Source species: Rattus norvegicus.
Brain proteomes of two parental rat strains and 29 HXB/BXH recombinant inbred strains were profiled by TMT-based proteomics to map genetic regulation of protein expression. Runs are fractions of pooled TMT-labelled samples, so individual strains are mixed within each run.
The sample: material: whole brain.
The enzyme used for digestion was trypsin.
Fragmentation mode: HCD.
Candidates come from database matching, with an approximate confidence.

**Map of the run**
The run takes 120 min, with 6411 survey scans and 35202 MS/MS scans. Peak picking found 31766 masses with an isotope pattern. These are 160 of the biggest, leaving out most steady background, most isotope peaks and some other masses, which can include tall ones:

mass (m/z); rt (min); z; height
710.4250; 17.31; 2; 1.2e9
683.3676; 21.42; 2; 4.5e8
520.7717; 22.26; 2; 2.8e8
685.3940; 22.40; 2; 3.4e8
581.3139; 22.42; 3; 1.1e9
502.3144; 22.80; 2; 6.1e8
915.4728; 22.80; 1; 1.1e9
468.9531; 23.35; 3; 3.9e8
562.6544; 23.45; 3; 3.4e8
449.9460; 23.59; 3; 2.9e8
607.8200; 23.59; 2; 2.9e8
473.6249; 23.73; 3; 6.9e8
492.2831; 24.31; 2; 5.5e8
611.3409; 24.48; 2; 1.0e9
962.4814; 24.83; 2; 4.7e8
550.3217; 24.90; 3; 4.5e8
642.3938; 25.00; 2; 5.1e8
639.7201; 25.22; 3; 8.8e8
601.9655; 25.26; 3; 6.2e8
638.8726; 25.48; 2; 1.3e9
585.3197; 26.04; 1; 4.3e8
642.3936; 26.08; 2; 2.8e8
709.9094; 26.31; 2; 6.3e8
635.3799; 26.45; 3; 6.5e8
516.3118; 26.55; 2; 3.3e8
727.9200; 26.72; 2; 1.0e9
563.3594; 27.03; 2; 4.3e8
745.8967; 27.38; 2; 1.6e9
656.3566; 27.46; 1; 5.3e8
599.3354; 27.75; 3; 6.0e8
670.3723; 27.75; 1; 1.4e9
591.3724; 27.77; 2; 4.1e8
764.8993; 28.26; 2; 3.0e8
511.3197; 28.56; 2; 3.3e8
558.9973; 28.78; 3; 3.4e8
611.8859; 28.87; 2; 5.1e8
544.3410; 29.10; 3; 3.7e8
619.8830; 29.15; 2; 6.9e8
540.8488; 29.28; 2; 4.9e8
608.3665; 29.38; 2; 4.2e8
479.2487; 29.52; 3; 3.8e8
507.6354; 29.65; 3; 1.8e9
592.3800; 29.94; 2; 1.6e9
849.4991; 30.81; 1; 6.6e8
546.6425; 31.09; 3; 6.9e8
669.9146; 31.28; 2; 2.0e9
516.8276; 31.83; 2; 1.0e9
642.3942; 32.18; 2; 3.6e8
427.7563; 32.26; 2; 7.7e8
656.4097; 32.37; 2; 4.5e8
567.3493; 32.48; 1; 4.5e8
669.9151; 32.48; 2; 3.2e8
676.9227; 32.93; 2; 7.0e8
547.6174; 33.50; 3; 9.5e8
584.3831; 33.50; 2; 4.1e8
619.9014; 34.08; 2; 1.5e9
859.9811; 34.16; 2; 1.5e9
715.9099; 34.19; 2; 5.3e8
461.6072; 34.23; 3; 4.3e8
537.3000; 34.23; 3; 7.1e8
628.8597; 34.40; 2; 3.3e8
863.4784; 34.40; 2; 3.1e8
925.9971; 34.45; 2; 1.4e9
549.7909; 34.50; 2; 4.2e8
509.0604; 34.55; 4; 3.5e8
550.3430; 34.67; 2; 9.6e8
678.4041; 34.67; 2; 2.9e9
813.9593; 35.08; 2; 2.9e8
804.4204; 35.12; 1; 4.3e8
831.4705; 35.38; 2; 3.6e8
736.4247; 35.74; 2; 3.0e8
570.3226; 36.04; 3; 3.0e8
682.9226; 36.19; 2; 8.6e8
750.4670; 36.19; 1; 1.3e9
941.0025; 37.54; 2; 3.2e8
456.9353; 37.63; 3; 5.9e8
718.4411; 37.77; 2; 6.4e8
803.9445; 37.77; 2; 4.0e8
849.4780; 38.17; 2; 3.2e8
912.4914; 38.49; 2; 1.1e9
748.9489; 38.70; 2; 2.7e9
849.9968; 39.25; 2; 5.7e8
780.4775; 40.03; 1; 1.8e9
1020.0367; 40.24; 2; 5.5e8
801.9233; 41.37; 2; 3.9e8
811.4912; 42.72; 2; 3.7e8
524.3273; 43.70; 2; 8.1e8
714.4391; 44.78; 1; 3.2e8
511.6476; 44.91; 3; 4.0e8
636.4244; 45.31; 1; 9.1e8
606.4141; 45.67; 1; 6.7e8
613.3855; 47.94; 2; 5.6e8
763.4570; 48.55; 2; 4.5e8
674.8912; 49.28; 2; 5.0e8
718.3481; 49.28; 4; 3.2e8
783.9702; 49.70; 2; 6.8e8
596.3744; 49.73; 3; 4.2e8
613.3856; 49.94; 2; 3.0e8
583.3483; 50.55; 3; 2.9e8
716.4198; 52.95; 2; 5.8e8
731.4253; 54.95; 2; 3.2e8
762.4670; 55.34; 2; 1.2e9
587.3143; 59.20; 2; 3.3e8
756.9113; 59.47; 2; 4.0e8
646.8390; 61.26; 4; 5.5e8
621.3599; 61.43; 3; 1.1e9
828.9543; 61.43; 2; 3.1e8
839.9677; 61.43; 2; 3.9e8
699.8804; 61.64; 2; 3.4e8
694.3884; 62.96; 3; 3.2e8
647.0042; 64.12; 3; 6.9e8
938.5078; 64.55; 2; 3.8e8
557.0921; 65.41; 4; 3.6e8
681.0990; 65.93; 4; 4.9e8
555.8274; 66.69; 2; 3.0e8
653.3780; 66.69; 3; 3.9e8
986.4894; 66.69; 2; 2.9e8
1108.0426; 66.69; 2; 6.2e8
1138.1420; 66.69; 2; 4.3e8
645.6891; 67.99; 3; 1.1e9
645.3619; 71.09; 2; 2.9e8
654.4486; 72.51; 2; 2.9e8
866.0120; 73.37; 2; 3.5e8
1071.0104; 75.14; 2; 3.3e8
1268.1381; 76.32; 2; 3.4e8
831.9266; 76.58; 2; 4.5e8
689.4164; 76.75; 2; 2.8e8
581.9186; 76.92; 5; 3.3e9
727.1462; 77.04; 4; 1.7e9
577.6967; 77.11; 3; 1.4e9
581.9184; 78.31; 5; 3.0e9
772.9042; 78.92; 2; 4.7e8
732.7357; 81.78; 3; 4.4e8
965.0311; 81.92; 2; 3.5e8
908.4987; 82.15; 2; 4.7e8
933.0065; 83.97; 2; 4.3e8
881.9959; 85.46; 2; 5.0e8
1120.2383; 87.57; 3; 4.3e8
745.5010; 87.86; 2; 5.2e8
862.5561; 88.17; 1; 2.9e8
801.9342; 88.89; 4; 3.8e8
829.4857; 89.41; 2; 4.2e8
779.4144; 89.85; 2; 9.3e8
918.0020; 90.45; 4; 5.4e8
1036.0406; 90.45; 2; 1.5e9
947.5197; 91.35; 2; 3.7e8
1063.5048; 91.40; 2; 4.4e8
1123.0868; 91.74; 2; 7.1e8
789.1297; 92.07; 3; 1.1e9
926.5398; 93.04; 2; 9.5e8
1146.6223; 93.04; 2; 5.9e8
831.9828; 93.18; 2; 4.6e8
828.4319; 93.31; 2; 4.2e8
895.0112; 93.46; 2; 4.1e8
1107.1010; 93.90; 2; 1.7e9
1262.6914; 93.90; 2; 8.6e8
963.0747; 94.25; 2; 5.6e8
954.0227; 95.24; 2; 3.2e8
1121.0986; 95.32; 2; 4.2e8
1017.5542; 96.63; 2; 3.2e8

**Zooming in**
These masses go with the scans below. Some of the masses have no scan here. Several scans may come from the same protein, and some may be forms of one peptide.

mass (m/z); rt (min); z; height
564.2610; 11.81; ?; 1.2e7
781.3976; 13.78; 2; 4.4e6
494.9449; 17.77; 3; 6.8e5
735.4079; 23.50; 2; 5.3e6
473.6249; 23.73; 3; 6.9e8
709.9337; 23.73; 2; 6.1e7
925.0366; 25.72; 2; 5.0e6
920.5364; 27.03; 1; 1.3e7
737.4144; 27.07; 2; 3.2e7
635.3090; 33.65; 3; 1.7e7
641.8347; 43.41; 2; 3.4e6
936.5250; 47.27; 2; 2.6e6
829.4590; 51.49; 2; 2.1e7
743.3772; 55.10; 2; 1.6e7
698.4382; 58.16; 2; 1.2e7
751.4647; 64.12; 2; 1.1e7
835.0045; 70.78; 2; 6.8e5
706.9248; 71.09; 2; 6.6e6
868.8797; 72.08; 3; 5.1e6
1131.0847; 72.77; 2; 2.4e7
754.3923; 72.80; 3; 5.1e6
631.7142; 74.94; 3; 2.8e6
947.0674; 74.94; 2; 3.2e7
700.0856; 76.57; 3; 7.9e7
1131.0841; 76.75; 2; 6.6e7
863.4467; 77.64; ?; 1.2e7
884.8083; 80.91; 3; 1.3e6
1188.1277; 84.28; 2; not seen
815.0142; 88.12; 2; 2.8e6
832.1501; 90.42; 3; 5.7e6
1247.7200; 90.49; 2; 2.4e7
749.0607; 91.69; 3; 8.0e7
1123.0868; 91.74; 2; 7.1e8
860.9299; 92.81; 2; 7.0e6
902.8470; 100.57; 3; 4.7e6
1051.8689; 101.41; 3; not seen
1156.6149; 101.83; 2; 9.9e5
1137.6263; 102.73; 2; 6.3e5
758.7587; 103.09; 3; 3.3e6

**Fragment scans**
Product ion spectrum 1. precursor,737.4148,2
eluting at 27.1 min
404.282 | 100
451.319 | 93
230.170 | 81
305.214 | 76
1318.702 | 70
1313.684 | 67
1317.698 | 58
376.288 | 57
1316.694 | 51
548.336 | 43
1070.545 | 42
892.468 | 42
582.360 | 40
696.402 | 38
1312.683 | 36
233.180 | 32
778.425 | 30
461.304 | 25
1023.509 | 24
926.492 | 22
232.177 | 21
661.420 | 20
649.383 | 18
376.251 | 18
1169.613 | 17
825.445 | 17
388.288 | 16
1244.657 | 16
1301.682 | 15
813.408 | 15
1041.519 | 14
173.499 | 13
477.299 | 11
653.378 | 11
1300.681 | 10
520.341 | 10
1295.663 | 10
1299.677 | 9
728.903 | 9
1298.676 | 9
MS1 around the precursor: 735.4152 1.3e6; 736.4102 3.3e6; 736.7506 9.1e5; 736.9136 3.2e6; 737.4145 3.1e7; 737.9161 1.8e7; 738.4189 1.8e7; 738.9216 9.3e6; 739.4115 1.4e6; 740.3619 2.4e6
Best match: [TMTpro]-VGSTENMK[TMTpro]
Posterior probability: 0.99
Peak labels:
- b1, 404.282
- y1, 451.319
- intact tag, 305.214
- a1, 376.288
- b3, 548.336
- y7, 1070.545
- b6, 892.468
- y2, 582.360
- y3, 696.402
- b5, 778.425
- b2, 461.304
- b7, 1023.509
- y5, 926.492
- b4, 649.383
- y4, 825.445
- a3, 520.341
- precursor-NH3^2+, 728.903

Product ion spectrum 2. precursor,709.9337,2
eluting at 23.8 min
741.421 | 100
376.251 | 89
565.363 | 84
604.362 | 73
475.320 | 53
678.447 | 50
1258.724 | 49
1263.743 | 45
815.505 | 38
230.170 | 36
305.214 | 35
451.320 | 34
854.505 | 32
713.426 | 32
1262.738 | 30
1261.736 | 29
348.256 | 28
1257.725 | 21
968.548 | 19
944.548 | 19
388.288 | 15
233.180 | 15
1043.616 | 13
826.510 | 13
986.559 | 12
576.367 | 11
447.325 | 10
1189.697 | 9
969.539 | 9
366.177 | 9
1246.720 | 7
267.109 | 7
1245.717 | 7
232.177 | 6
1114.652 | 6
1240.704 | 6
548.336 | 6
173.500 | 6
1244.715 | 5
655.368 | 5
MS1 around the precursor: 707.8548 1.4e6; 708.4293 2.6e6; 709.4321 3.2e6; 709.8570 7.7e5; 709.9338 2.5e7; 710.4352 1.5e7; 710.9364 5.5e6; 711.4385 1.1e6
Best match: [TMTpro]-AVEHINK[TMTpro]
Posterior probability: 0.99
Peak labels:
- b4, 741.421
- b1, 376.251
- y2, 565.363
- b3, 604.362
- b2, 475.320
- y3, 678.447
- y4, 815.505
- intact tag, 305.214
- y1, 451.320
- b5, 854.505
- a4, 713.426
- a1, 348.256
- b6, 968.548
- y5, 944.548
- y6, 1043.616
- a5, 826.510
- a3, 576.367
- a2, 447.325
- int(VEH), 366.177
- int(EH), 267.109
- y2-NH3, 548.336

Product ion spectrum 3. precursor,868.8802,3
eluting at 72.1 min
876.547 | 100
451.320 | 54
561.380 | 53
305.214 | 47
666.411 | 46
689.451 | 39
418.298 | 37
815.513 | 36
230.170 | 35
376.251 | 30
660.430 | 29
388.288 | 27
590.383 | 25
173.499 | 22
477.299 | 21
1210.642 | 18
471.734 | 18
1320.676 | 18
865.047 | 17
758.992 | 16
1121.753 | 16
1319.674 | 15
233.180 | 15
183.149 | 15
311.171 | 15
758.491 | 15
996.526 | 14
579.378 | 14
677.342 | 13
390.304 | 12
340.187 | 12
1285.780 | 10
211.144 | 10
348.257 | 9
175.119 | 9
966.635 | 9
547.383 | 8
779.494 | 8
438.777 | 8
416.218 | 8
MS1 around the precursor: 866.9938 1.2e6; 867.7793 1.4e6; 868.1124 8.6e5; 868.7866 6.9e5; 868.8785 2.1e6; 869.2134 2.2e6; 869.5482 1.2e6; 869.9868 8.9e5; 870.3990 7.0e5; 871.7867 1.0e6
Best match: [TMTpro]-ATLVK[TMTpro]PTPVNVPISQK[TMTpro]
Posterior probability: 0.99
Peak labels:
- y5, 876.547
- y1, 451.320
- b5^2+, 561.380
- intact tag, 305.214
- y3, 666.411
- b4, 689.451
- b10^2+, 815.513
- b1, 376.251
- b7^2+, 660.430
- b3, 590.383
- b2, 477.299
- b11^2+, 865.047
- b9^2+ isotope, 758.992
- b5, 1121.753
- int(PI-CO), 183.149
- int(PVN), 311.171
- b9^2+, 758.491
- y2, 579.378
- y9, 1285.780
- int(PI), 211.144
- a1, 348.257
- y4, 779.494
- y5^2+, 438.777

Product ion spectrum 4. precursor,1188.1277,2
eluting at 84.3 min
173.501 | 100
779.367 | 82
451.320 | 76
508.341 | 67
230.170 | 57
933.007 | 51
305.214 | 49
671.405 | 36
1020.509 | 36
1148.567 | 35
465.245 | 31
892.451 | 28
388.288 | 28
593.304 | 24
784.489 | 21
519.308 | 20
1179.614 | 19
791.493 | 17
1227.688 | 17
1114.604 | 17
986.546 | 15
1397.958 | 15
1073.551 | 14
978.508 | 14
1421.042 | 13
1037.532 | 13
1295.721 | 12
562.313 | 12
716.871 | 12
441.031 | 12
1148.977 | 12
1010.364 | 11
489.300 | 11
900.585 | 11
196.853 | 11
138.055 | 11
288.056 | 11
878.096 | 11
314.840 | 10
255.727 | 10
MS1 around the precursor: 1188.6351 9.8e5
Best match: [TMTpro]-C[Carbamidomethyl]QADLQQLQSDLYGK[TMTpro]
Posterior probability: 0.99
Peak labels:
- b4, 779.367
- y1, 451.320
- y2, 508.341
- intact tag, 305.214
- y3, 671.405
- b6, 1020.509
- b7, 1148.567
- b1, 465.245
- b5, 892.451
- b2, 593.304
- y4, 784.489
- precursor-NH3^2+, 1179.614
- y8, 1227.688
- y7, 1114.604
- y6, 986.546

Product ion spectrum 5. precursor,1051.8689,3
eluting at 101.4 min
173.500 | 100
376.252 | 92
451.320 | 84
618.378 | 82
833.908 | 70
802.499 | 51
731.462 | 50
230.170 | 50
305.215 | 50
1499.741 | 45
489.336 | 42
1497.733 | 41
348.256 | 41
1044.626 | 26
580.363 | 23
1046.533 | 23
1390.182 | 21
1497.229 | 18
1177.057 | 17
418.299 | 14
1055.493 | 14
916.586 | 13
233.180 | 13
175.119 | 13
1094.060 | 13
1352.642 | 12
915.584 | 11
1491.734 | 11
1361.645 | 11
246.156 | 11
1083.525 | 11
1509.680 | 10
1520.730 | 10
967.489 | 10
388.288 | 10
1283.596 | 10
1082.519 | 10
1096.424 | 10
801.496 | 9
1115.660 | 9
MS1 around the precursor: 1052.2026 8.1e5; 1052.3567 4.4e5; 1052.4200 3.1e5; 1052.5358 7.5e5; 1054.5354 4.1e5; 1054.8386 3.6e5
Best match: [TMTpro]-ALELAIEAGAEDVREAEDEEEEK[TMTpro]
Posterior probability: 0.99
Peak labels:
- b1, 376.252
- y1, 451.320
- b3, 618.378
- y11^2+, 833.908
- b5, 802.499
- b4, 731.462
- intact tag, 305.215
- b2, 489.336
- a1, 348.256
- b7, 1044.626
- y2, 580.363
- y16^2+, 1055.493
- b18^2+, 1094.060
- b6, 915.584
- y6 isotope, 1083.525
- y5, 967.489
- y6, 1082.519
- b8, 1115.660

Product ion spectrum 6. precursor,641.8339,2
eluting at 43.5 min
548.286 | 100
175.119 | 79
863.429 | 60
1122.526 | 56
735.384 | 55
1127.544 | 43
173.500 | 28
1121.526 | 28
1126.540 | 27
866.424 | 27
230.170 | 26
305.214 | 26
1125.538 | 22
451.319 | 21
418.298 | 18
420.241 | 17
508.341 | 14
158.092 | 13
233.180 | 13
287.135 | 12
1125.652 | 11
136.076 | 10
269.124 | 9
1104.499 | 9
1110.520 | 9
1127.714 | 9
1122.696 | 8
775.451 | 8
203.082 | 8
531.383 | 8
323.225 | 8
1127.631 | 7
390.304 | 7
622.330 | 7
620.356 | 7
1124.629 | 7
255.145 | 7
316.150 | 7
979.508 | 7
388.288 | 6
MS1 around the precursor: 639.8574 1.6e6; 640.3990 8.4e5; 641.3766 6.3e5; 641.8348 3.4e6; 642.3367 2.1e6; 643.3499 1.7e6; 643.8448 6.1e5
Best match: [TMTpro]-DSLDMIER
Posterior probability: 0.99
Peak labels:
- y4, 548.286
- y1, 175.119
- y7, 863.429
- b4, 735.384
- b5, 866.424
- intact tag, 305.214
- b1, 420.241
- y1-NH3, 158.092
- y2-NH3, 287.135
- b3, 620.356
- int(SLD), 316.150
- b6, 979.508

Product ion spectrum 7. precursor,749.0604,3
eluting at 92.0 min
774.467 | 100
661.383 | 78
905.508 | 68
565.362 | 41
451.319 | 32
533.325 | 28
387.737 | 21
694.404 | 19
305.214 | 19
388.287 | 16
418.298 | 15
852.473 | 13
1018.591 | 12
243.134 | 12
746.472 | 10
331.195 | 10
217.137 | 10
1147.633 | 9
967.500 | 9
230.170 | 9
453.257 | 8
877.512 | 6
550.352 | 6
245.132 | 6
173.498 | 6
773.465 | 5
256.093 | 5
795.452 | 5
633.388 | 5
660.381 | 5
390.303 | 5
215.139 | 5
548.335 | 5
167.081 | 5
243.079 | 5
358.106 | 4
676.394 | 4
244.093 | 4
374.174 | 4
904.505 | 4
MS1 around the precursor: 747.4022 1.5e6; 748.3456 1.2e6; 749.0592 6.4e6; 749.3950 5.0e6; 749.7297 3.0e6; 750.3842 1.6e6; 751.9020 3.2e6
Best match: [TMTpro]-IDQLMIEMDGTENK[TMTpro]
Posterior probability: 0.99
Peak labels:
- b4, 774.467
- b3, 661.383
- b5, 905.508
- y2, 565.362
- y1, 451.319
- b2, 533.325
- y3, 694.404
- intact tag, 305.214
- b1, 418.298
- y5, 852.473
- b6, 1018.591
- int(IE), 243.134
- a4, 746.472
- int(LM-CO), 217.137
- b7, 1147.633
- y6, 967.500
- a5, 877.512
- int(LM), 245.132
- y4, 795.452
- a3, 633.388
- a1, 390.303
- int(IE-CO), 215.139
- y2-NH3, 548.335
- y3-H2O, 676.394
- int(DQ), 244.093
- int(MIE), 374.174

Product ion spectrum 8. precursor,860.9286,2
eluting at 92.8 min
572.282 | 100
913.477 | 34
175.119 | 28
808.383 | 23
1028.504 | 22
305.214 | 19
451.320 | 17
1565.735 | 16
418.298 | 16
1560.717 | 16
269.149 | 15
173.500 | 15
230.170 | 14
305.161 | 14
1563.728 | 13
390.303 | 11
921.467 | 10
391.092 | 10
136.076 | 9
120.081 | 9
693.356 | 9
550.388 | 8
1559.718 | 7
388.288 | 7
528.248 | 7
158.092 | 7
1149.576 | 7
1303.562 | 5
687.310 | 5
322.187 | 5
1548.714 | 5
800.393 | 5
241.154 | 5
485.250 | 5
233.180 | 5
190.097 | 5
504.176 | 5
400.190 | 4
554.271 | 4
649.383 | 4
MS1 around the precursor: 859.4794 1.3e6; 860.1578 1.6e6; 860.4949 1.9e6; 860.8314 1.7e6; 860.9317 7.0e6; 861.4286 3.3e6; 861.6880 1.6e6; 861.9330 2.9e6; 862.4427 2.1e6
Best match: [TMTpro]-LC[Carbamidomethyl]DDILDSYFR
Posterior probability: 0.99
Peak labels:
- y4, 572.282
- y7, 913.477
- y1, 175.119
- b4, 808.383
- y8, 1028.504
- intact tag, 305.214
- b1, 418.298
- y2-NH3, 305.161
- a1, 390.303
- b5, 921.467
- int(C[Carbamidomethyl]DD), 391.092
- immonium Y, 136.076
- immonium F, 120.081
- b3, 693.356
- y1-NH3, 158.092
- b7, 1149.576
- y10, 1303.562
- y5, 687.310
- y2, 322.187
- y6, 800.393
- y3, 485.250
- int(C[Carbamidomethyl]DDI), 504.176
- y4-H2O, 554.271

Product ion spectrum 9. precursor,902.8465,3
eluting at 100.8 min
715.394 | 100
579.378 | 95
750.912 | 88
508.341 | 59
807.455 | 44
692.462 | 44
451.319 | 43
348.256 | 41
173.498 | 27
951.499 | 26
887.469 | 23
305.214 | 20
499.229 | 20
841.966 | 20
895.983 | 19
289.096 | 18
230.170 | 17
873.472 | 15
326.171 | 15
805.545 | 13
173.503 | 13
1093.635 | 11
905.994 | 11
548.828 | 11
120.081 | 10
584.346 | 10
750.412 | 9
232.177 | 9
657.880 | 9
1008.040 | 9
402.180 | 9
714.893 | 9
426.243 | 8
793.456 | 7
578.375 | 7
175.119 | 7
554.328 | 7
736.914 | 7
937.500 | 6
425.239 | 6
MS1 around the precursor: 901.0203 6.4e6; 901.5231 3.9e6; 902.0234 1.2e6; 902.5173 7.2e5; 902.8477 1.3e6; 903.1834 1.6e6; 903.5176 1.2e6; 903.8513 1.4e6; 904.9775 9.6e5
Best match: [TMTpro]-TK[TMTpro]EEAFDAIC[Carbamidomethyl]QLIAGK[TMTpro]
Posterior probability: 0.99
Peak labels:
- b7^2+, 715.394
- y3, 579.378
- b8^2+, 750.912
- y2, 508.341
- b9^2+, 807.455
- y4, 692.462
- y1, 451.319
- b11^2+, 951.499
- b10^2+, 887.469
- intact tag, 305.214
- int(C[Carbamidomethyl]Q), 289.096
- y5, 805.545
- y7, 1093.635
- b4^2+, 548.828
- immonium F, 120.081
- b5^2+, 584.346
- b6^2+, 657.880
- b12^2+, 1008.040
- int(IC[Carbamidomethyl]Q), 402.180

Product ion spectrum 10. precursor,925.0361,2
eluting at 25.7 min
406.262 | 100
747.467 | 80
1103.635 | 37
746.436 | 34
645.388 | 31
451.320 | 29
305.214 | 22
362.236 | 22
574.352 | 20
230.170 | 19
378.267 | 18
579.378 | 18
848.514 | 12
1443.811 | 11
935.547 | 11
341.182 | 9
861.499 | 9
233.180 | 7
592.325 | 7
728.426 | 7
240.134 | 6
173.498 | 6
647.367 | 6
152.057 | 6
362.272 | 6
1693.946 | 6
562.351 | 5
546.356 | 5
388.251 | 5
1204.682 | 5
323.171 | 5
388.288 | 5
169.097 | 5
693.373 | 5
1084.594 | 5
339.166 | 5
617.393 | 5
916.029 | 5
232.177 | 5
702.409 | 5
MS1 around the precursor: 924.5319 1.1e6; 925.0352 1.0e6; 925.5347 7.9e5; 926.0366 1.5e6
Best match: [TMTpro]-TPAATPASTPAQK[TMTpro]
Posterior probability: 0.99
Peak labels:
- b1, 406.262
- y4, 747.467
- y8, 1103.635
- b5, 746.436
- b4, 645.388
- y1, 451.320
- intact tag, 305.214
- b3, 574.352
- a1, 378.267
- y2, 579.378
- y5, 848.514
- y12, 1443.811
- y6, 935.547
- int(PAAT), 341.182
- b5-H2O, 728.426
- int(PAA), 240.134
- y2-NH3, 562.351
- a3, 546.356
- y9, 1204.682
- int(PA), 169.097
- b9-H2O, 1084.594
- a4, 617.393
- precursor-H2O^2+, 916.029

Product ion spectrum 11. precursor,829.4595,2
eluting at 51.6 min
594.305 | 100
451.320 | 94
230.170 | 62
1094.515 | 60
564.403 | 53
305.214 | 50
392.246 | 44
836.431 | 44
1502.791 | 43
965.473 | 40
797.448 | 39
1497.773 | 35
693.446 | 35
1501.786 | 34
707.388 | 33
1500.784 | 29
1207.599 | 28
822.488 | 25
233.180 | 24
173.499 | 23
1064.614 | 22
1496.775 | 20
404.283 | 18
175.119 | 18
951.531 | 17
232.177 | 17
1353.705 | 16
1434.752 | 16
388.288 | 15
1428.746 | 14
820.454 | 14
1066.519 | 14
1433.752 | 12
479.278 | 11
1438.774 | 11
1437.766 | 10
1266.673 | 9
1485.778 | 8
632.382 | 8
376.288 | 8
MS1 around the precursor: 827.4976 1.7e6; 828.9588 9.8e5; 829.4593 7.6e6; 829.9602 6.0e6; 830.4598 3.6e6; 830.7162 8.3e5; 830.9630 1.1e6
Best match: [TMTpro]-SSDLEEELK[TMTpro]
Posterior probability: 0.99
Peak labels:
- b3, 594.305
- y1, 451.320
- b7, 1094.515
- y2, 564.403
- intact tag, 305.214
- b1, 392.246
- b5, 836.431
- b6, 965.473
- y3, 693.446
- b4, 707.388
- b8, 1207.599
- y4, 822.488
- y6, 1064.614
- y5, 951.531
- precursor-H2O^2+, 820.454
- a7, 1066.519
- b2, 479.278
- y8, 1266.673

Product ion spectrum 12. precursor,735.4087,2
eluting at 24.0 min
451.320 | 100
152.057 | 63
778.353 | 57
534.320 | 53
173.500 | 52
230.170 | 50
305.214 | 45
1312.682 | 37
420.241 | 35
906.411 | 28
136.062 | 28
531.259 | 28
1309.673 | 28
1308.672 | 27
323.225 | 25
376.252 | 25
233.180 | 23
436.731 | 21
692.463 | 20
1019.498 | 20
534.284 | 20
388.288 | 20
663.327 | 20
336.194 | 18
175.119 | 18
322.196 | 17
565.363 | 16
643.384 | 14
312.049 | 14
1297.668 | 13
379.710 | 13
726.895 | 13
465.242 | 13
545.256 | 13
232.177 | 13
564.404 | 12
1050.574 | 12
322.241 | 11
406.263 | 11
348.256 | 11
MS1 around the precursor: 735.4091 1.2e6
Best match: [TMTpro]-DNEDQLK[TMTpro]
Posterior probability: 0.99
Peak labels:
- y1, 451.320
- b4, 778.353
- intact tag, 305.214
- b1, 420.241
- b5, 906.411
- y3, 692.463
- b6, 1019.498
- b2, 534.284
- b3, 663.327
- precursor-NH3^2+, 726.895
- y2, 564.404
- y6, 1050.574

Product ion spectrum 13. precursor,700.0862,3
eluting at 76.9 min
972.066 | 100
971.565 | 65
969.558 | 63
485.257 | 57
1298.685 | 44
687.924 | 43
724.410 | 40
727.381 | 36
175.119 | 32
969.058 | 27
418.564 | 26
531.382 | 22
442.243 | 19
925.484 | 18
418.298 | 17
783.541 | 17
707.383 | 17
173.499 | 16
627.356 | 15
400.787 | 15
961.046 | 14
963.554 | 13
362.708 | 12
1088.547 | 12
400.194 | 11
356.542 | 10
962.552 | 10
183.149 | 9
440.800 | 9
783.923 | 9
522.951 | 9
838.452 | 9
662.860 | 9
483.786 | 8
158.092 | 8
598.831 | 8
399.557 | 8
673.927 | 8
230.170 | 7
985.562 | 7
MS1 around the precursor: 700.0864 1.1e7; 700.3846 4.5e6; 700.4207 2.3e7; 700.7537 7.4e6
Best match: [TMTpro]-ILIRPLYSNPPLNGAR
Posterior probability: 0.99
Peak labels:
- y12, 1298.685
- b9^2+, 687.924
- y7, 724.410
- y1, 175.119
- b2, 531.382
- y9, 925.484
- b1, 418.298
- b4-NH3, 783.541
- y7-NH3, 707.383
- y6, 627.356
- b4^2+, 400.787
- y7^2+, 362.708
- y10, 1088.547
- y4-NH3, 400.194
- b5-NH3^2+, 440.800
- y8, 838.452
- y1-NH3, 158.092

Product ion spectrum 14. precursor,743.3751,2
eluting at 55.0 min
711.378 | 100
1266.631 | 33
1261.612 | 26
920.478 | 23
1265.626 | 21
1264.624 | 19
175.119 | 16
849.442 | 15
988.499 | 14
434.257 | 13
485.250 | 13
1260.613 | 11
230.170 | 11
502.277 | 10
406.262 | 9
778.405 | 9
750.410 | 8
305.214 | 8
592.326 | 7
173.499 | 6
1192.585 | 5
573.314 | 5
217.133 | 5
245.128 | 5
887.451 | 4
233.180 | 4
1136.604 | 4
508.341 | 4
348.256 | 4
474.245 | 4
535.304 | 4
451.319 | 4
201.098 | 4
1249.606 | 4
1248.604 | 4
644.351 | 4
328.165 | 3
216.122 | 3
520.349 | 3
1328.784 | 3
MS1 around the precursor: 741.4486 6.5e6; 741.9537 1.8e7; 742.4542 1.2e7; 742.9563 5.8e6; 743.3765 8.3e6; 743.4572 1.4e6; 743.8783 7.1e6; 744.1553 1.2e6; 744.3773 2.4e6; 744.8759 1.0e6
Best match: [TMTpro]-ETGWAAPFM[Oxidation]R
Posterior probability: 0.99
Peak labels:
- precursor-CH4SO^2+, 711.378
- b6, 920.478
- y1, 175.119
- b5, 849.442
- y9-CH4SO, 988.499
- b1, 434.257
- y4-CH4SO, 502.277
- a1, 406.262
- b4, 778.405
- a4, 750.410
- intact tag, 305.214
- b3, 592.326
- y5-CH4SO, 573.314
- y8-CH4SO, 887.451
- b2, 535.304
- y6-CH4SO, 644.351

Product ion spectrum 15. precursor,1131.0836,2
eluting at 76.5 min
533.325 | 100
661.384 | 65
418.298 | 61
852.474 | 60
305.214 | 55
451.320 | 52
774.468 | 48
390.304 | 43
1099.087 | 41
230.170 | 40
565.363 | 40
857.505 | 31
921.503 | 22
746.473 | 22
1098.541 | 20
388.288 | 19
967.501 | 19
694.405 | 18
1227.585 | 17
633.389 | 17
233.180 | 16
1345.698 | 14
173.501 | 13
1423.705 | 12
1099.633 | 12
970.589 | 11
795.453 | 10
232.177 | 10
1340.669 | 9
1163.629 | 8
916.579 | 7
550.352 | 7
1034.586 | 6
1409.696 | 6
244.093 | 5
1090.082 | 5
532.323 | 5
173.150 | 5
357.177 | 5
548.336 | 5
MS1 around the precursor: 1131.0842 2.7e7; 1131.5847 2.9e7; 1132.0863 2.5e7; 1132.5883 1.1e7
Relative to scan 7, this peptide measures about 15.99 Da heavier. Shared peaks include that scan's b3, b4, y1, y2, y3, y4, y5 and y6. Shifted by that mass: that scan's b5 to 921.503, b6 to 1034.586, b7 to 1163.629.
Best match: [TMTpro]-IDQLM[Oxidation]IEMDGTENK[TMTpro]
Posterior probability: 0.99
Peak labels:
- b2, 533.325
- b3, 661.384
- b1, 418.298
- y5, 852.474
- intact tag, 305.214
- y1, 451.320
- b4, 774.468
- a1, 390.304
- precursor-CH4SO^2+, 1099.087
- y2, 565.363
- b5-CH4SO, 857.505
- b5, 921.503
- a4, 746.473
- y7, 1098.541
- y6, 967.501
- y3, 694.405
- y8, 1227.585
- a3, 633.389
- b9-CH4SO, 1345.698
- y10-CH4SO, 1423.705
- b7-CH4SO, 1099.633
- b6-CH4SO, 970.589
- y4, 795.453
- y9, 1340.669
- b7, 1163.629
- b6, 1034.586
- b9, 1409.696
- int(DQ), 244.093
- int(DQL), 357.177
- y2-NH3, 548.336

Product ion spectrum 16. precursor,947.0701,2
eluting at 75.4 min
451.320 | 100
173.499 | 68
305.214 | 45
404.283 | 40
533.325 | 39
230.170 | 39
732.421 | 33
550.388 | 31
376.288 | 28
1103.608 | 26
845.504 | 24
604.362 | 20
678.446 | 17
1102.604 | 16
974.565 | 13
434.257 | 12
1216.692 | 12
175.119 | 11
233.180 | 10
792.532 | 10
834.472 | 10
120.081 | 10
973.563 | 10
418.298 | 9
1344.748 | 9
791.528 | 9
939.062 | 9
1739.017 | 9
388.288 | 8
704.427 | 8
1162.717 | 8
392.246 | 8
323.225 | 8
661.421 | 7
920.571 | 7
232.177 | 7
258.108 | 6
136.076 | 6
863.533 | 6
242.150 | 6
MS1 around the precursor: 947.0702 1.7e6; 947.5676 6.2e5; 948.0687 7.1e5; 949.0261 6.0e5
Best match: [TMTpro]-VEAQLQELQVK[TMTpro]
Posterior probability: 0.99
Peak labels:
- y1, 451.320
- intact tag, 305.214
- b1, 404.283
- b2, 533.325
- b4, 732.421
- y2, 550.388
- a1, 376.288
- b5, 845.504
- b3, 604.362
- y3, 678.446
- b7, 1102.604
- b6, 973.563
- y4, 791.528
- a4, 704.427
- y3-NH3, 661.421
- y5, 920.571
- int(QE), 258.108
- int(QL), 242.150

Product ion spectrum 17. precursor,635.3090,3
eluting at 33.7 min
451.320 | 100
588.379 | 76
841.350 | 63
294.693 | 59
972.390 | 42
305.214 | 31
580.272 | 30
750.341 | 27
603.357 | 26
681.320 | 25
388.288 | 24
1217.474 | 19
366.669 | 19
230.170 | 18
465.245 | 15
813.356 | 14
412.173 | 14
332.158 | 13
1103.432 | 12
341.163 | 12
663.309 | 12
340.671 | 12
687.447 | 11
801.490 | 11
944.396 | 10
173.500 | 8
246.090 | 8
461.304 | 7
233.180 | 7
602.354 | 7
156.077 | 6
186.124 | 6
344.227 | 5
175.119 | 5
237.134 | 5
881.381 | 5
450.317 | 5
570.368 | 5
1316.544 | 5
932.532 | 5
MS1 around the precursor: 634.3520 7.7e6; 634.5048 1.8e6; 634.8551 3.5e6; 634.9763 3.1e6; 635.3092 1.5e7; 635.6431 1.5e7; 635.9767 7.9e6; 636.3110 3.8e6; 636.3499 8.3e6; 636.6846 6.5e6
Best match: [TMTpro]-C[Carbamidomethyl]DTC[Carbamidomethyl]MMNVHK[TMTpro]
Posterior probability: 0.99
Peak labels:
- y1, 451.320
- y2, 588.379
- b4, 841.350
- y2^2+, 294.693
- b5, 972.390
- intact tag, 305.214
- b2, 580.272
- b3, 681.320
- b7, 1217.474
- b1, 465.245
- a4, 813.356
- b6, 1103.432
- b3-H2O, 663.309
- y3, 687.447
- y4, 801.490
- a5, 944.396
- int(MN), 246.090
- y3^2+, 344.227
- int(VH), 237.134
- y2-H2O, 570.368
- b8, 1316.544
- y5, 932.532

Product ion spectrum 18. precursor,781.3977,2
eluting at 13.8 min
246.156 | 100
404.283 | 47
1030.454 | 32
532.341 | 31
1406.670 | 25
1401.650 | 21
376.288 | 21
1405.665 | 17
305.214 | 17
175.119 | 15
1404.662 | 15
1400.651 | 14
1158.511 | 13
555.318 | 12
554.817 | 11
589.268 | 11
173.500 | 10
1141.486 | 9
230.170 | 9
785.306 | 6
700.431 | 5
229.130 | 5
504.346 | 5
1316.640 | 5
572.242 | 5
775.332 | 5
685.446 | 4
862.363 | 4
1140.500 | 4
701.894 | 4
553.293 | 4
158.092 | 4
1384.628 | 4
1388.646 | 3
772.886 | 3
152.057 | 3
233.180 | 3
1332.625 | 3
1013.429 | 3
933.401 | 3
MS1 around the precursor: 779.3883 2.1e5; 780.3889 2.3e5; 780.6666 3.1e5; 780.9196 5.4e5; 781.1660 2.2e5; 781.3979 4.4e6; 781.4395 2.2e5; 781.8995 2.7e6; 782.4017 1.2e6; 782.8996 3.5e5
Best match: [TMTpro]-VQPASGENGGDAR
Posterior probability: 0.99
Peak labels:
- y2, 246.156
- b1, 404.283
- y11, 1030.454
- b2, 532.341
- a1, 376.288
- intact tag, 305.214
- y1, 175.119
- y12, 1158.511
- y6, 589.268
- y12-NH3, 1141.486
- b4, 700.431
- y2-NH3, 229.130
- a2, 504.346
- b11, 1316.640
- y6-NH3, 572.242
- y8, 775.332
- y9, 862.363
- y12-H2O, 1140.500
- y1-NH3, 158.092
- precursor-NH3^2+, 772.886
- y11-NH3, 1013.429
- y10, 933.401

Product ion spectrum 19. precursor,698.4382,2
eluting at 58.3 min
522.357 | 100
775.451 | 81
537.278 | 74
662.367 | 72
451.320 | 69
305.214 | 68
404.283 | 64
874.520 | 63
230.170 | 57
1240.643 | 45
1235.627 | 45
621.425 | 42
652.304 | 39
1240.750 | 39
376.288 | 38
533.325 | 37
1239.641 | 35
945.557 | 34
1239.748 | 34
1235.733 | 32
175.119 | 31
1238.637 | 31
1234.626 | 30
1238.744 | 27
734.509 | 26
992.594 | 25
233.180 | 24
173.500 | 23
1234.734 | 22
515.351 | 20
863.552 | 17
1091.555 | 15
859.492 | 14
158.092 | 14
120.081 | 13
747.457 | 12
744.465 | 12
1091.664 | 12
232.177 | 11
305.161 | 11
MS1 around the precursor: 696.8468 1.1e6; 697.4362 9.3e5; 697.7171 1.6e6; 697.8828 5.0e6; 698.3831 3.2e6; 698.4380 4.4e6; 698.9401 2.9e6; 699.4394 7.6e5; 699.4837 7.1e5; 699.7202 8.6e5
Best match: [TMTpro]-VEELVAK[TMTpro]
Posterior probability: 0.50
Also possible: [TMTpro]-VEEIVAK[TMTpro] 0.50
The I/L forms fit the peaks equally well.
Peak labels, assuming the first:
- y2, 522.357
- b4, 775.451
- b3, 662.367
- y1, 451.320
- intact tag, 305.214
- b1, 404.283
- b5, 874.520
- y3, 621.425
- a1, 376.288
- b2, 533.325
- b6, 945.557
- y4, 734.509
- y6, 992.594
- y5, 863.552
- a4, 747.457

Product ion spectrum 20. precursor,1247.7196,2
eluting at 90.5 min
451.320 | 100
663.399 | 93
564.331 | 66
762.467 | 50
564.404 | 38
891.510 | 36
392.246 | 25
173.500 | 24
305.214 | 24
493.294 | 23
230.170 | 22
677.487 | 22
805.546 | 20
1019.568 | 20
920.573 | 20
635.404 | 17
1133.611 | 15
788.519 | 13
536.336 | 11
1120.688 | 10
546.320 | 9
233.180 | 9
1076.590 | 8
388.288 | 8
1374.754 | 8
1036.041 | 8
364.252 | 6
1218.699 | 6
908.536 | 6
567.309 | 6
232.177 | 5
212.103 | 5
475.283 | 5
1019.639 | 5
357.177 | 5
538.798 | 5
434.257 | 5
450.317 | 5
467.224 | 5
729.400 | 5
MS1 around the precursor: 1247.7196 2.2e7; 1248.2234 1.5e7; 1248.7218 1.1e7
Best match: [TMTpro]-STAVVEQGGIQTVDQLIK[TMTpro]
Posterior probability: 0.99
Peak labels:
- y1, 451.320
- b4, 663.399
- b3, 564.331
- b5, 762.467
- y2, 564.404
- b6, 891.510
- b1, 392.246
- intact tag, 305.214
- b2, 493.294
- y3, 677.487
- y4, 805.546
- b7, 1019.568
- y5, 920.573
- a4, 635.404
- b9, 1133.611
- y4-NH3, 788.519
- a3, 536.336
- y7, 1120.688
- b3-H2O, 546.320
- b8, 1076.590
- b11, 1374.754
- a1, 364.252
- b2-H2O, 475.283
- y6, 1019.639
- int(VEQ), 357.177

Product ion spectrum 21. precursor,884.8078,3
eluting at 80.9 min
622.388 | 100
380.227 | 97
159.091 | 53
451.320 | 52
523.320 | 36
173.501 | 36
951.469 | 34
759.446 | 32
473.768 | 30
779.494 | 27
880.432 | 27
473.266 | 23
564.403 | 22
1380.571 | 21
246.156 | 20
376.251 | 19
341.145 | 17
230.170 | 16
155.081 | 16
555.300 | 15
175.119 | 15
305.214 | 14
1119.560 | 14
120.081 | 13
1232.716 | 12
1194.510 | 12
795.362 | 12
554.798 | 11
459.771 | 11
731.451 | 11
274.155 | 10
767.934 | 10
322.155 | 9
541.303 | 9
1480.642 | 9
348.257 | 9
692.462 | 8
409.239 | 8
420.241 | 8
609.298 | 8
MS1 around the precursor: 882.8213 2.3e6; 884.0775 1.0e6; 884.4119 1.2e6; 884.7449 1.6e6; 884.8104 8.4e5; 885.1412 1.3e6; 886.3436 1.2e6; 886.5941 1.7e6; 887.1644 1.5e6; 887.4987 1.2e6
Best match: [TMTpro]-GGSTGSEAPAPGFPENLSQLK[TMTpro]
Posterior probability: 0.90
Peak labels:
- y1, 451.320
- b8, 951.469
- y4, 779.494
- b7, 880.432
- y2, 564.403
- int(PEN), 341.145
- intact tag, 305.214
- b10, 1119.560
- immonium F, 120.081
- y8, 1232.716
- y3, 692.462
Likely interfering peptide: [TMTpro]-AFVHWYVGEGM[Oxidation]EEGEFSEAR [z=3] - y1 175.119, y2 246.156, b2 523.320, y5 609.298, b3 622.388, b4 759.446, y7 795.362

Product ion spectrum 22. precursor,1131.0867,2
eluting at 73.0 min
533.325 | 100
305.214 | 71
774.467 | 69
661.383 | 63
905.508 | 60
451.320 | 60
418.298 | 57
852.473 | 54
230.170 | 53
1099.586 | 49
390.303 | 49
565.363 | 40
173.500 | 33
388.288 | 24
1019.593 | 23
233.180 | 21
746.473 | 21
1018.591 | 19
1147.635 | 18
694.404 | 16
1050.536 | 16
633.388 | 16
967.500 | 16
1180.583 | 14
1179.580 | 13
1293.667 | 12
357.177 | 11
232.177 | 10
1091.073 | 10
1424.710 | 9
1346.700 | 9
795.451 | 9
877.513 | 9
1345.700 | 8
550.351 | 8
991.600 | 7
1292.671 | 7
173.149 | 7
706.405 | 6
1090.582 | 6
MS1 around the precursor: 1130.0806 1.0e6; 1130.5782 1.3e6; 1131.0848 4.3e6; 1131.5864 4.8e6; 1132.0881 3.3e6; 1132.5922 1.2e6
Same precursor as scan 15, but 3 min earlier. A modification may sit on another residue here, which would move the fragments between the two sites. The peaks in common include that scan's b3, b4, y1, y2, y3, y4, y5 and y6.
Best match: [TMTpro]-IDQLMIEM[Oxidation]DGTENK[TMTpro]
Posterior probability: 0.99
Peak labels:
- b2, 533.325
- intact tag, 305.214
- b4, 774.467
- b3, 661.383
- b5, 905.508
- y1, 451.320
- b1, 418.298
- y5, 852.473
- a1, 390.303
- y2, 565.363
- b6 isotope, 1019.593
- a4, 746.473
- b6, 1018.591
- b7, 1147.635
- y3, 694.404
- y7-CH4SO, 1050.536
- a3, 633.388
- y6, 967.500
- y8-CH4SO isotope, 1180.583
- y8-CH4SO, 1179.580
- int(DQL), 357.177
- b9-CH4SO isotope, 1346.700
- y4, 795.451
- a5, 877.513
- b9-CH4SO, 1345.700
- y9-CH4SO, 1292.671

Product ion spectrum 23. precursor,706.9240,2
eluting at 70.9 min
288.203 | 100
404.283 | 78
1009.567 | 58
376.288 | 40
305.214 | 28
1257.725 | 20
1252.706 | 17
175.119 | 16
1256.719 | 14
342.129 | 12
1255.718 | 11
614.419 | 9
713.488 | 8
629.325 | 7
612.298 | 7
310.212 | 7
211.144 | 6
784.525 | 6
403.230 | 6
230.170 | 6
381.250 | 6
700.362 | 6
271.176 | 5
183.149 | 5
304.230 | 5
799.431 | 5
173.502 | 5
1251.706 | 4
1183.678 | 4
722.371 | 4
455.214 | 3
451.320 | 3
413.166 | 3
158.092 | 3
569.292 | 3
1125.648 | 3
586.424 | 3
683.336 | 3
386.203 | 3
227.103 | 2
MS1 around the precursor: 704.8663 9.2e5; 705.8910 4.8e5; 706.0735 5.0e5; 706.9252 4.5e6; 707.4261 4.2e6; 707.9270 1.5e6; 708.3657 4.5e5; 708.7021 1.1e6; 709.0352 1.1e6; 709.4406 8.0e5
Best match: [TMTpro]-VPLVAPEDLR
Posterior probability: 0.99
Peak labels:
- y2, 288.203
- b1, 404.283
- y9, 1009.567
- a1, 376.288
- intact tag, 305.214
- y1, 175.119
- int(PED), 342.129
- b3, 614.419
- b4, 713.488
- y5, 629.325
- y5-NH3, 612.298
- int(PLV), 310.212
- int(PL), 211.144
- b5, 784.525
- y3, 403.230
- int(PLVA), 381.250
- y6, 700.362
- y2-NH3, 271.176
- int(PL-CO), 183.149
- y7, 799.431
- int(PEDL), 455.214
- int(APED), 413.166
- y1-NH3, 158.092
- b8, 1125.648
- a3, 586.424
- y6-NH3, 683.336
- y3-NH3, 386.203
- int(PE), 227.103

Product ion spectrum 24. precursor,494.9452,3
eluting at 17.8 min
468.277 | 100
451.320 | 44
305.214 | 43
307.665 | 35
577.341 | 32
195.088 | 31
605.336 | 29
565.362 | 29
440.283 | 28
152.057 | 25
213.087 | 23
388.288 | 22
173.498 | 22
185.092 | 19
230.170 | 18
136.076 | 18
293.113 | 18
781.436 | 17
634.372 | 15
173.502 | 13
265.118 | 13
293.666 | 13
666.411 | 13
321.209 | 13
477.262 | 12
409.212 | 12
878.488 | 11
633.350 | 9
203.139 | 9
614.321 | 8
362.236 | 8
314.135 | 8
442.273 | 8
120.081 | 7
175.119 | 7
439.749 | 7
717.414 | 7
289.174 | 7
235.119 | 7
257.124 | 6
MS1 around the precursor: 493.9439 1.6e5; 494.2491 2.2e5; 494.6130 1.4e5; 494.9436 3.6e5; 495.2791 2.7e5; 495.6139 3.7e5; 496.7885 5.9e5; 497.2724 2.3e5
Best match: [TMTpro]-YHPDTNK[TMTpro]
Posterior probability: 0.99
Peak labels:
- b1, 468.277
- y1, 451.320
- intact tag, 305.214
- a2, 577.341
- b2, 605.336
- y2, 565.362
- a1, 440.283
- int(PD), 213.087
- int(PD-CO), 185.092
- immonium Y, 136.076
- y4, 781.436
- y3, 666.411
- b4^2+, 409.212
- y5, 878.488
- int(PDT), 314.135
- y5^2+, 439.749
- int(HP), 235.119

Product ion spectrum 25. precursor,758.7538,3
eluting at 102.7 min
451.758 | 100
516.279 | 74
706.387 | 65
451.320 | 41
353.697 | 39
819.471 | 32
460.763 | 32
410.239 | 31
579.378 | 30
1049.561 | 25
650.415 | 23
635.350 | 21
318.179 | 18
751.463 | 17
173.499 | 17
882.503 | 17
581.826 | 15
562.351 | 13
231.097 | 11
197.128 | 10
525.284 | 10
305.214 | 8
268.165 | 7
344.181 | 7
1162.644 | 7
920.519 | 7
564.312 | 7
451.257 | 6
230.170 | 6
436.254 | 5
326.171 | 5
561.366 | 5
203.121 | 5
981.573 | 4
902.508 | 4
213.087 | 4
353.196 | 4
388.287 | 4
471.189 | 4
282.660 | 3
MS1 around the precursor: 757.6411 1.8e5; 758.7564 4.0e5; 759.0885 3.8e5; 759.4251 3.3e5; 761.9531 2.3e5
Best match: [TMTpro]-MQAAITELMVMTAQK[TMTpro]
Posterior probability: 0.99
Peak labels:
- b4, 706.387
- y1, 451.320
- b5, 819.471
- y2, 579.378
- b7, 1049.561
- y3, 650.415
- b3, 635.350
- y4, 751.463
- y5, 882.503
- y2-NH3, 562.351
- int(TE), 231.097
- intact tag, 305.214
- int(ITE), 344.181
- b8, 1162.644
- b6, 920.519
- b2, 564.312
- b1, 436.254
- int(ITE-H2O), 326.171
- y2-H2O, 561.366
- y6, 981.573
- b6-H2O, 902.508
- int(TE-H2O), 213.087

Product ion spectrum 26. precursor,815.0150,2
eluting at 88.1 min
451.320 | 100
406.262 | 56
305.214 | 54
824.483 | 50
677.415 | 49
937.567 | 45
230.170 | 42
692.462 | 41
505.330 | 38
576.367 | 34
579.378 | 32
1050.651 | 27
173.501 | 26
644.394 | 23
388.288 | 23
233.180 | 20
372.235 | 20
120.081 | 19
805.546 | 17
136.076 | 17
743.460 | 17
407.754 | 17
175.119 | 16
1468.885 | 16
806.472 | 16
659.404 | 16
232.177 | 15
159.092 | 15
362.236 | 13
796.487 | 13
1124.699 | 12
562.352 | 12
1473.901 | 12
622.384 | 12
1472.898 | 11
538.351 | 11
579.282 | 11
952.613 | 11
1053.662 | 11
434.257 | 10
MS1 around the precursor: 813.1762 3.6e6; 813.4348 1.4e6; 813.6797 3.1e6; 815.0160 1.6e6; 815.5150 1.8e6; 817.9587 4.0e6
Best match: [TMTpro]-TVATFILQK[TMTpro]
Posterior probability: 0.99
Peak labels:
- y1, 451.320
- b1, 406.262
- intact tag, 305.214
- b5, 824.483
- b4, 677.415
- b6, 937.567
- y3, 692.462
- b2, 505.330
- b3, 576.367
- y2, 579.378
- b7, 1050.651
- immonium F, 120.081
- y4, 805.546
- b5-H2O, 806.472
- b4-H2O, 659.404
- a5, 796.487
- y7, 1124.699
- y2-NH3, 562.352
- y5, 952.613
- y6, 1053.662

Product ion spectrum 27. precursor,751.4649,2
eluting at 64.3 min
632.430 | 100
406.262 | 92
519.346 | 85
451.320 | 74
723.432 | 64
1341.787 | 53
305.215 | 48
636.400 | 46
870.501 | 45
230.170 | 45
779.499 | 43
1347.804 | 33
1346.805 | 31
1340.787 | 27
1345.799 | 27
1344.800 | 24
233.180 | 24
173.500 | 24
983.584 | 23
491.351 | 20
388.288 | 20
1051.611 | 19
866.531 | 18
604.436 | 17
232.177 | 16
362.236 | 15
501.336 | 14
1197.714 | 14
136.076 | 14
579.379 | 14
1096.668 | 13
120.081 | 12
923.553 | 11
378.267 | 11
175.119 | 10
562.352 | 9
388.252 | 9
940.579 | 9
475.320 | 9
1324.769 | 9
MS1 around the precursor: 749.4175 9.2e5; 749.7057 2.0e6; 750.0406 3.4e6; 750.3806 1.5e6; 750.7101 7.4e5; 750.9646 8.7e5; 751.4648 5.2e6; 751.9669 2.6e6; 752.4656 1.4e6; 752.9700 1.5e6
Best match: [TMTpro]-TLLFSGQK[TMTpro]
Posterior probability: 0.99
Peak labels:
- b3, 632.430
- b1, 406.262
- b2, 519.346
- y1, 451.320
- y4, 723.432
- intact tag, 305.215
- y3, 636.400
- y5, 870.501
- b4, 779.499
- y6, 983.584
- a2, 491.351
- b7, 1051.611
- b5, 866.531
- a3, 604.436
- b2-H2O, 501.336
- y2, 579.379
- y7, 1096.668
- immonium F, 120.081
- b6, 923.553
- a1, 378.267
- y2-NH3, 562.352

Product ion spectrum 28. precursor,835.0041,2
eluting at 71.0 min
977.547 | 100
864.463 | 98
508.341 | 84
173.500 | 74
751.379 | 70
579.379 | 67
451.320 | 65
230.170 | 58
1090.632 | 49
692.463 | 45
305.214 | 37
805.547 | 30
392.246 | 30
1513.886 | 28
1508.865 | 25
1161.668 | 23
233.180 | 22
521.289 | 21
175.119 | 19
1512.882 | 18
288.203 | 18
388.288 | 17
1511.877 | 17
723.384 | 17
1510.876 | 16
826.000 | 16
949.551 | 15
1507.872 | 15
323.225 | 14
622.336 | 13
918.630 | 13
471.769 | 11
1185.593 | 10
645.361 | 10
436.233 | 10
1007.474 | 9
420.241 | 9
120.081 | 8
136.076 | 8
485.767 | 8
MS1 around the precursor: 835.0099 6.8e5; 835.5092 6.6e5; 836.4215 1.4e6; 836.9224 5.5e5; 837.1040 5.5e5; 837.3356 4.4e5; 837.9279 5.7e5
Best match: [TMTpro]-SETELLLAGK[TMTpro]
Posterior probability: 0.99
Peak labels:
- b6, 977.547
- b5, 864.463
- y2, 508.341
- b4, 751.379
- y3, 579.379
- y1, 451.320
- b7, 1090.632
- y4, 692.463
- intact tag, 305.214
- y5, 805.547
- b1, 392.246
- b8, 1161.668
- b2, 521.289
- a4, 723.384
- precursor-H2O^2+, 826.000
- a6, 949.551
- b3, 622.336
- y6, 918.630

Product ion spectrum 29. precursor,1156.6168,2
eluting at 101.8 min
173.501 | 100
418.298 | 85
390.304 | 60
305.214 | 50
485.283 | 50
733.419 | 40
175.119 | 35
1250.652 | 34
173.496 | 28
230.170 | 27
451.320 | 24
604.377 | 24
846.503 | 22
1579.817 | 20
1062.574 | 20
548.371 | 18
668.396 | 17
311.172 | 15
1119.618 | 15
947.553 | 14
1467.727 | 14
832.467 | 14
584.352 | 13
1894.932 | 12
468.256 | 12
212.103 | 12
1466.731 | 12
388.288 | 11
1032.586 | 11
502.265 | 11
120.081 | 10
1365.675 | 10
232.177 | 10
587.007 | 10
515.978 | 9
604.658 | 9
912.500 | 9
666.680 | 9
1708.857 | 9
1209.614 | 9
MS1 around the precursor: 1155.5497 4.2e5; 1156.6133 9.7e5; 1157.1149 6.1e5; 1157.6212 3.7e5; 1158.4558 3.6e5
Best match: [TMTpro]-LWELTDMSSIFTVPNVR
Posterior probability: 0.99
Peak labels:
- b1, 418.298
- a1, 390.304
- intact tag, 305.214
- y4, 485.283
- b3, 733.419
- y1, 175.119
- y11, 1250.652
- b2, 604.377
- b4, 846.503
- y14, 1579.817
- b6, 1062.574
- int(VPN), 311.172
- y10, 1119.618
- b5, 947.553
- y13 isotope, 1467.727
- y7, 832.467
- y5, 584.352
- y16, 1894.932
- y4-NH3, 468.256
- int(PN), 212.103
- y13, 1466.731
- y9, 1032.586
- immonium F, 120.081
- y12, 1365.675
- y15, 1708.857

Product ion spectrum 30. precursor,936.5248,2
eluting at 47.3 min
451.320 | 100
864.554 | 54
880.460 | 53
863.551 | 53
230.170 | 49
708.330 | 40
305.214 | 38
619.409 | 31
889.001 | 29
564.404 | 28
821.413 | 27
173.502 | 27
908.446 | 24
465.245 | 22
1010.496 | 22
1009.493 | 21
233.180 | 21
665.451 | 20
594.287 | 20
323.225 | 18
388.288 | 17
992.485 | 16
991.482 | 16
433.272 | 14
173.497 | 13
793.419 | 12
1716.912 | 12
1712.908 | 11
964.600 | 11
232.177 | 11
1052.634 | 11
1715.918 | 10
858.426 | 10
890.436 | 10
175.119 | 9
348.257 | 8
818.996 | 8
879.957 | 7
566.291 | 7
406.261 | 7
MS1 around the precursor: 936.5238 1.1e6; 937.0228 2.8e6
Best match: [TMTpro]-C[Carbamidomethyl]ENLSTPTTLK[TMTpro]
Posterior probability: 0.99
Peak labels:
- y1, 451.320
- y5 isotope, 864.554
- y5, 863.551
- b3, 708.330
- intact tag, 305.214
- y2, 564.404
- b4, 821.413
- b5, 908.446
- b1, 465.245
- b6 isotope, 1010.496
- b6, 1009.493
- y3, 665.451
- b2, 594.287
- b6-H2O isotope, 992.485
- b6-H2O, 991.482
- a4, 793.419
- y6, 964.600
- b5-H2O, 890.436
- a2, 566.291

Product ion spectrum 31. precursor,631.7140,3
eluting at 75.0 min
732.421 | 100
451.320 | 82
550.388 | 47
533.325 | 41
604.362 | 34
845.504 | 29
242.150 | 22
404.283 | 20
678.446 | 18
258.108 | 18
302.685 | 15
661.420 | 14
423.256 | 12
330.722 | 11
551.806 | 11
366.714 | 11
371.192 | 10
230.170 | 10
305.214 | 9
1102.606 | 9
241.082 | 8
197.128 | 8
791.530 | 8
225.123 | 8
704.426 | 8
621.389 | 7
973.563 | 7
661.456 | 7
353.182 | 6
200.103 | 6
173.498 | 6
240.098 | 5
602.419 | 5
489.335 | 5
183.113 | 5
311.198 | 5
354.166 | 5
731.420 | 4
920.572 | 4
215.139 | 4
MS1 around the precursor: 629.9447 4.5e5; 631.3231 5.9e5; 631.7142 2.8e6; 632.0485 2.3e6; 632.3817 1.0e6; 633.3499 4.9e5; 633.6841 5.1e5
Same neutral mass as scan 16, at another charge and at about the same time. Recurring here: that scan's b5, b6, b7, y1, y2, y3, y4 and y5.
Best match: [TMTpro]-VEAQLQELQVK[TMTpro]
Posterior probability: 0.99
Peak labels:
- b4, 732.421
- y1, 451.320
- y2, 550.388
- b2, 533.325
- b3, 604.362
- b5, 845.504
- int(QL), 242.150
- b1, 404.283
- y3, 678.446
- int(QE), 258.108
- y3-NH3, 661.420
- int(LQE), 371.192
- intact tag, 305.214
- b7, 1102.606
- y4, 791.530
- a4, 704.426
- b6, 973.563
- int(LQE-H2O), 353.182
- int(AQ), 200.103
- int(QE-H2O), 240.098
- y5, 920.572

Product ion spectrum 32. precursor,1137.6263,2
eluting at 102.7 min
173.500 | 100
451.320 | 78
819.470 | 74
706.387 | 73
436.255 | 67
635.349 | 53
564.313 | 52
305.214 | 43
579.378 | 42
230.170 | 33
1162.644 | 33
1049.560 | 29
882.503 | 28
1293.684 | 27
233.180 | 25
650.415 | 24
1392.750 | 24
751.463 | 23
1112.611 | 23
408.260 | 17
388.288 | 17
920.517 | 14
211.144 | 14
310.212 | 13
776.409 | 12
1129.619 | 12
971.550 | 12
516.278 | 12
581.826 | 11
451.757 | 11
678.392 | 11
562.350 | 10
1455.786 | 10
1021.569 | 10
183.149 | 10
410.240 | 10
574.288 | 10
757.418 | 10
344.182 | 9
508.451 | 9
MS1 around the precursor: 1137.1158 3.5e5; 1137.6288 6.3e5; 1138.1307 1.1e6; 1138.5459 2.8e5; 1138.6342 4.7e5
Same neutral mass as scan 25, in a different charge state and at about the same time. Recurring here: that scan's b6, b7, b8, y1, y2, y3, y4 and y5.
Best match: [TMTpro]-MQAAITELMVMTAQK[TMTpro]
Posterior probability: 0.99
Peak labels:
- y1, 451.320
- b5, 819.470
- b4, 706.387
- b1, 436.255
- b3, 635.349
- b2, 564.313
- intact tag, 305.214
- y2, 579.378
- b8, 1162.644
- b7, 1049.560
- y5, 882.503
- b9, 1293.684
- y3, 650.415
- b10, 1392.750
- y4, 751.463
- y7, 1112.611
- a1, 408.260
- b6, 920.517
- a4, 678.392
- y2-NH3, 562.350
- y10, 1455.786
- a7, 1021.569
- int(ITE), 344.182

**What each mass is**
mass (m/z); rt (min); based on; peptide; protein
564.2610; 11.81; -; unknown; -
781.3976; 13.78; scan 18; [TMTpro]-VQPASGENGGDAR; Osbp
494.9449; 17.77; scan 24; [TMTpro]-YHPDTNK[TMTpro]; Dnaja3
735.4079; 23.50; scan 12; [TMTpro]-DNEDQLK[TMTpro]; Ksr2
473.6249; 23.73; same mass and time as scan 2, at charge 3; [TMTpro]-AVEHINK[TMTpro]; Eno1 (or a close relative)
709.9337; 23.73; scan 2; [TMTpro]-AVEHINK[TMTpro]; Eno1 (or a close relative)
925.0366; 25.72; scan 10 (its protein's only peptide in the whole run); [TMTpro]-TPAATPASTPAQK[TMTpro]; Xrcc1 (rests on one peptide)
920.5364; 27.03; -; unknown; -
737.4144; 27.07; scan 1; [TMTpro]-VGSTENMK[TMTpro]; Map4
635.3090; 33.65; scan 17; [TMTpro]-C[Carbamidomethyl]DTC[Carbamidomethyl]MMNVHK[TMTpro]; Prkcb
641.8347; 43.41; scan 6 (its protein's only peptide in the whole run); [TMTpro]-DSLDMIER; Chat (rests on one peptide)
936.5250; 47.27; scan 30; [TMTpro]-C[Carbamidomethyl]ENLSTPTTLK[TMTpro]; Htt
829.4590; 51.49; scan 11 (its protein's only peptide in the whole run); [TMTpro]-SSDLEEELK[TMTpro]; Tpm4 (rests on one peptide)
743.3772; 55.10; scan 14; [TMTpro]-ETGWAAPFM[Oxidation]R; Syp
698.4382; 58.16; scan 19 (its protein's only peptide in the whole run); [TMTpro]-VEELVAK[TMTpro] (I or L uncertain); Arglu1 (rests on one peptide)
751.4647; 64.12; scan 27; [TMTpro]-TLLFSGQK[TMTpro]; Lrp1
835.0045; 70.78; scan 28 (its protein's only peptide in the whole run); [TMTpro]-SETELLLAGK[TMTpro]; Dgkd (rests on one peptide)
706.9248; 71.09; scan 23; [TMTpro]-VPLVAPEDLR; Prmt5
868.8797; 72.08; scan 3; [TMTpro]-ATLVK[TMTpro]PTPVNVPISQK[TMTpro]; Pdcd6ip
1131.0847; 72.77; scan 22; [TMTpro]-IDQLMIEM[Oxidation]DGTENK[TMTpro]; Eno1
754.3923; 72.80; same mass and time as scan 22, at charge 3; [TMTpro]-IDQLMIEM[Oxidation]DGTENK[TMTpro]; Eno1
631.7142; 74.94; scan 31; [TMTpro]-VEAQLQELQVK[TMTpro]; Myh9
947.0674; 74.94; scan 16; [TMTpro]-VEAQLQELQVK[TMTpro]; Myh9
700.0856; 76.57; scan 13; [TMTpro]-ILIRPLYSNPPLNGAR; Got2
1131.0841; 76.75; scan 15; [TMTpro]-IDQLM[Oxidation]IEMDGTENK[TMTpro]; Eno1
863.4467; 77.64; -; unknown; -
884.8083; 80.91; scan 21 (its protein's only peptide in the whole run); [TMTpro]-GGSTGSEAPAPGFPENLSQLK[TMTpro]; Ado (rests on one peptide)
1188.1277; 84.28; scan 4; [TMTpro]-C[Carbamidomethyl]QADLQQLQSDLYGK[TMTpro]; Eea1
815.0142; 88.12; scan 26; [TMTpro]-TVATFILQK[TMTpro]; Cnot9
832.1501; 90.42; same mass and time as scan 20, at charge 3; [TMTpro]-STAVVEQGGIQTVDQLIK[TMTpro]; Pdcd6ip
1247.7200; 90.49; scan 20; [TMTpro]-STAVVEQGGIQTVDQLIK[TMTpro]; Pdcd6ip
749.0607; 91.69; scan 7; [TMTpro]-IDQLMIEMDGTENK[TMTpro]; Eno1
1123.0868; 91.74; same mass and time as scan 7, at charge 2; [TMTpro]-IDQLMIEMDGTENK[TMTpro]; Eno1
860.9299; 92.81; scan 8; [TMTpro]-LC[Carbamidomethyl]DDILDSYFR; Mtx3
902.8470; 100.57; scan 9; [TMTpro]-TK[TMTpro]EEAFDAIC[Carbamidomethyl]QLIAGK[TMTpro]; Tppp3
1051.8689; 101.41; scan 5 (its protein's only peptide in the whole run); [TMTpro]-ALELAIEAGAEDVREAEDEEEEK[TMTpro]; Taco1 (rests on one peptide)
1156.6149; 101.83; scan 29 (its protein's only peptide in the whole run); [TMTpro]-LWELTDMSSIFTVPNVR; Cdk14 (rests on one peptide)
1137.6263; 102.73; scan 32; [TMTpro]-MQAAITELMVMTAQK[TMTpro]; Eea1
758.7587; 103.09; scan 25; [TMTpro]-MQAAITELMVMTAQK[TMTpro]; Eea1

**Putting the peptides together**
- Scans 2, 7, 15 and 22: 2 peptides of Alpha-enolase (Eno1, P04764). These scans cover residues 65-71 and 90-103 of its 434 residues. 1 of the peptides could also come from a close relative.
- Scans 3 and 20: 2 peptides of Programmed cell death 6-interacting protein (Pdcd6ip, Q9QZA2). These scans cover residues 340-355 and 426-443 of its 873 residues.
- Scans 4, 25 and 32: 2 peptides of Early endosome antigen 1 (Eea1, A0A8I6AIN6). These scans cover residues 981-995 and 1171-1185 of its 1558 residues.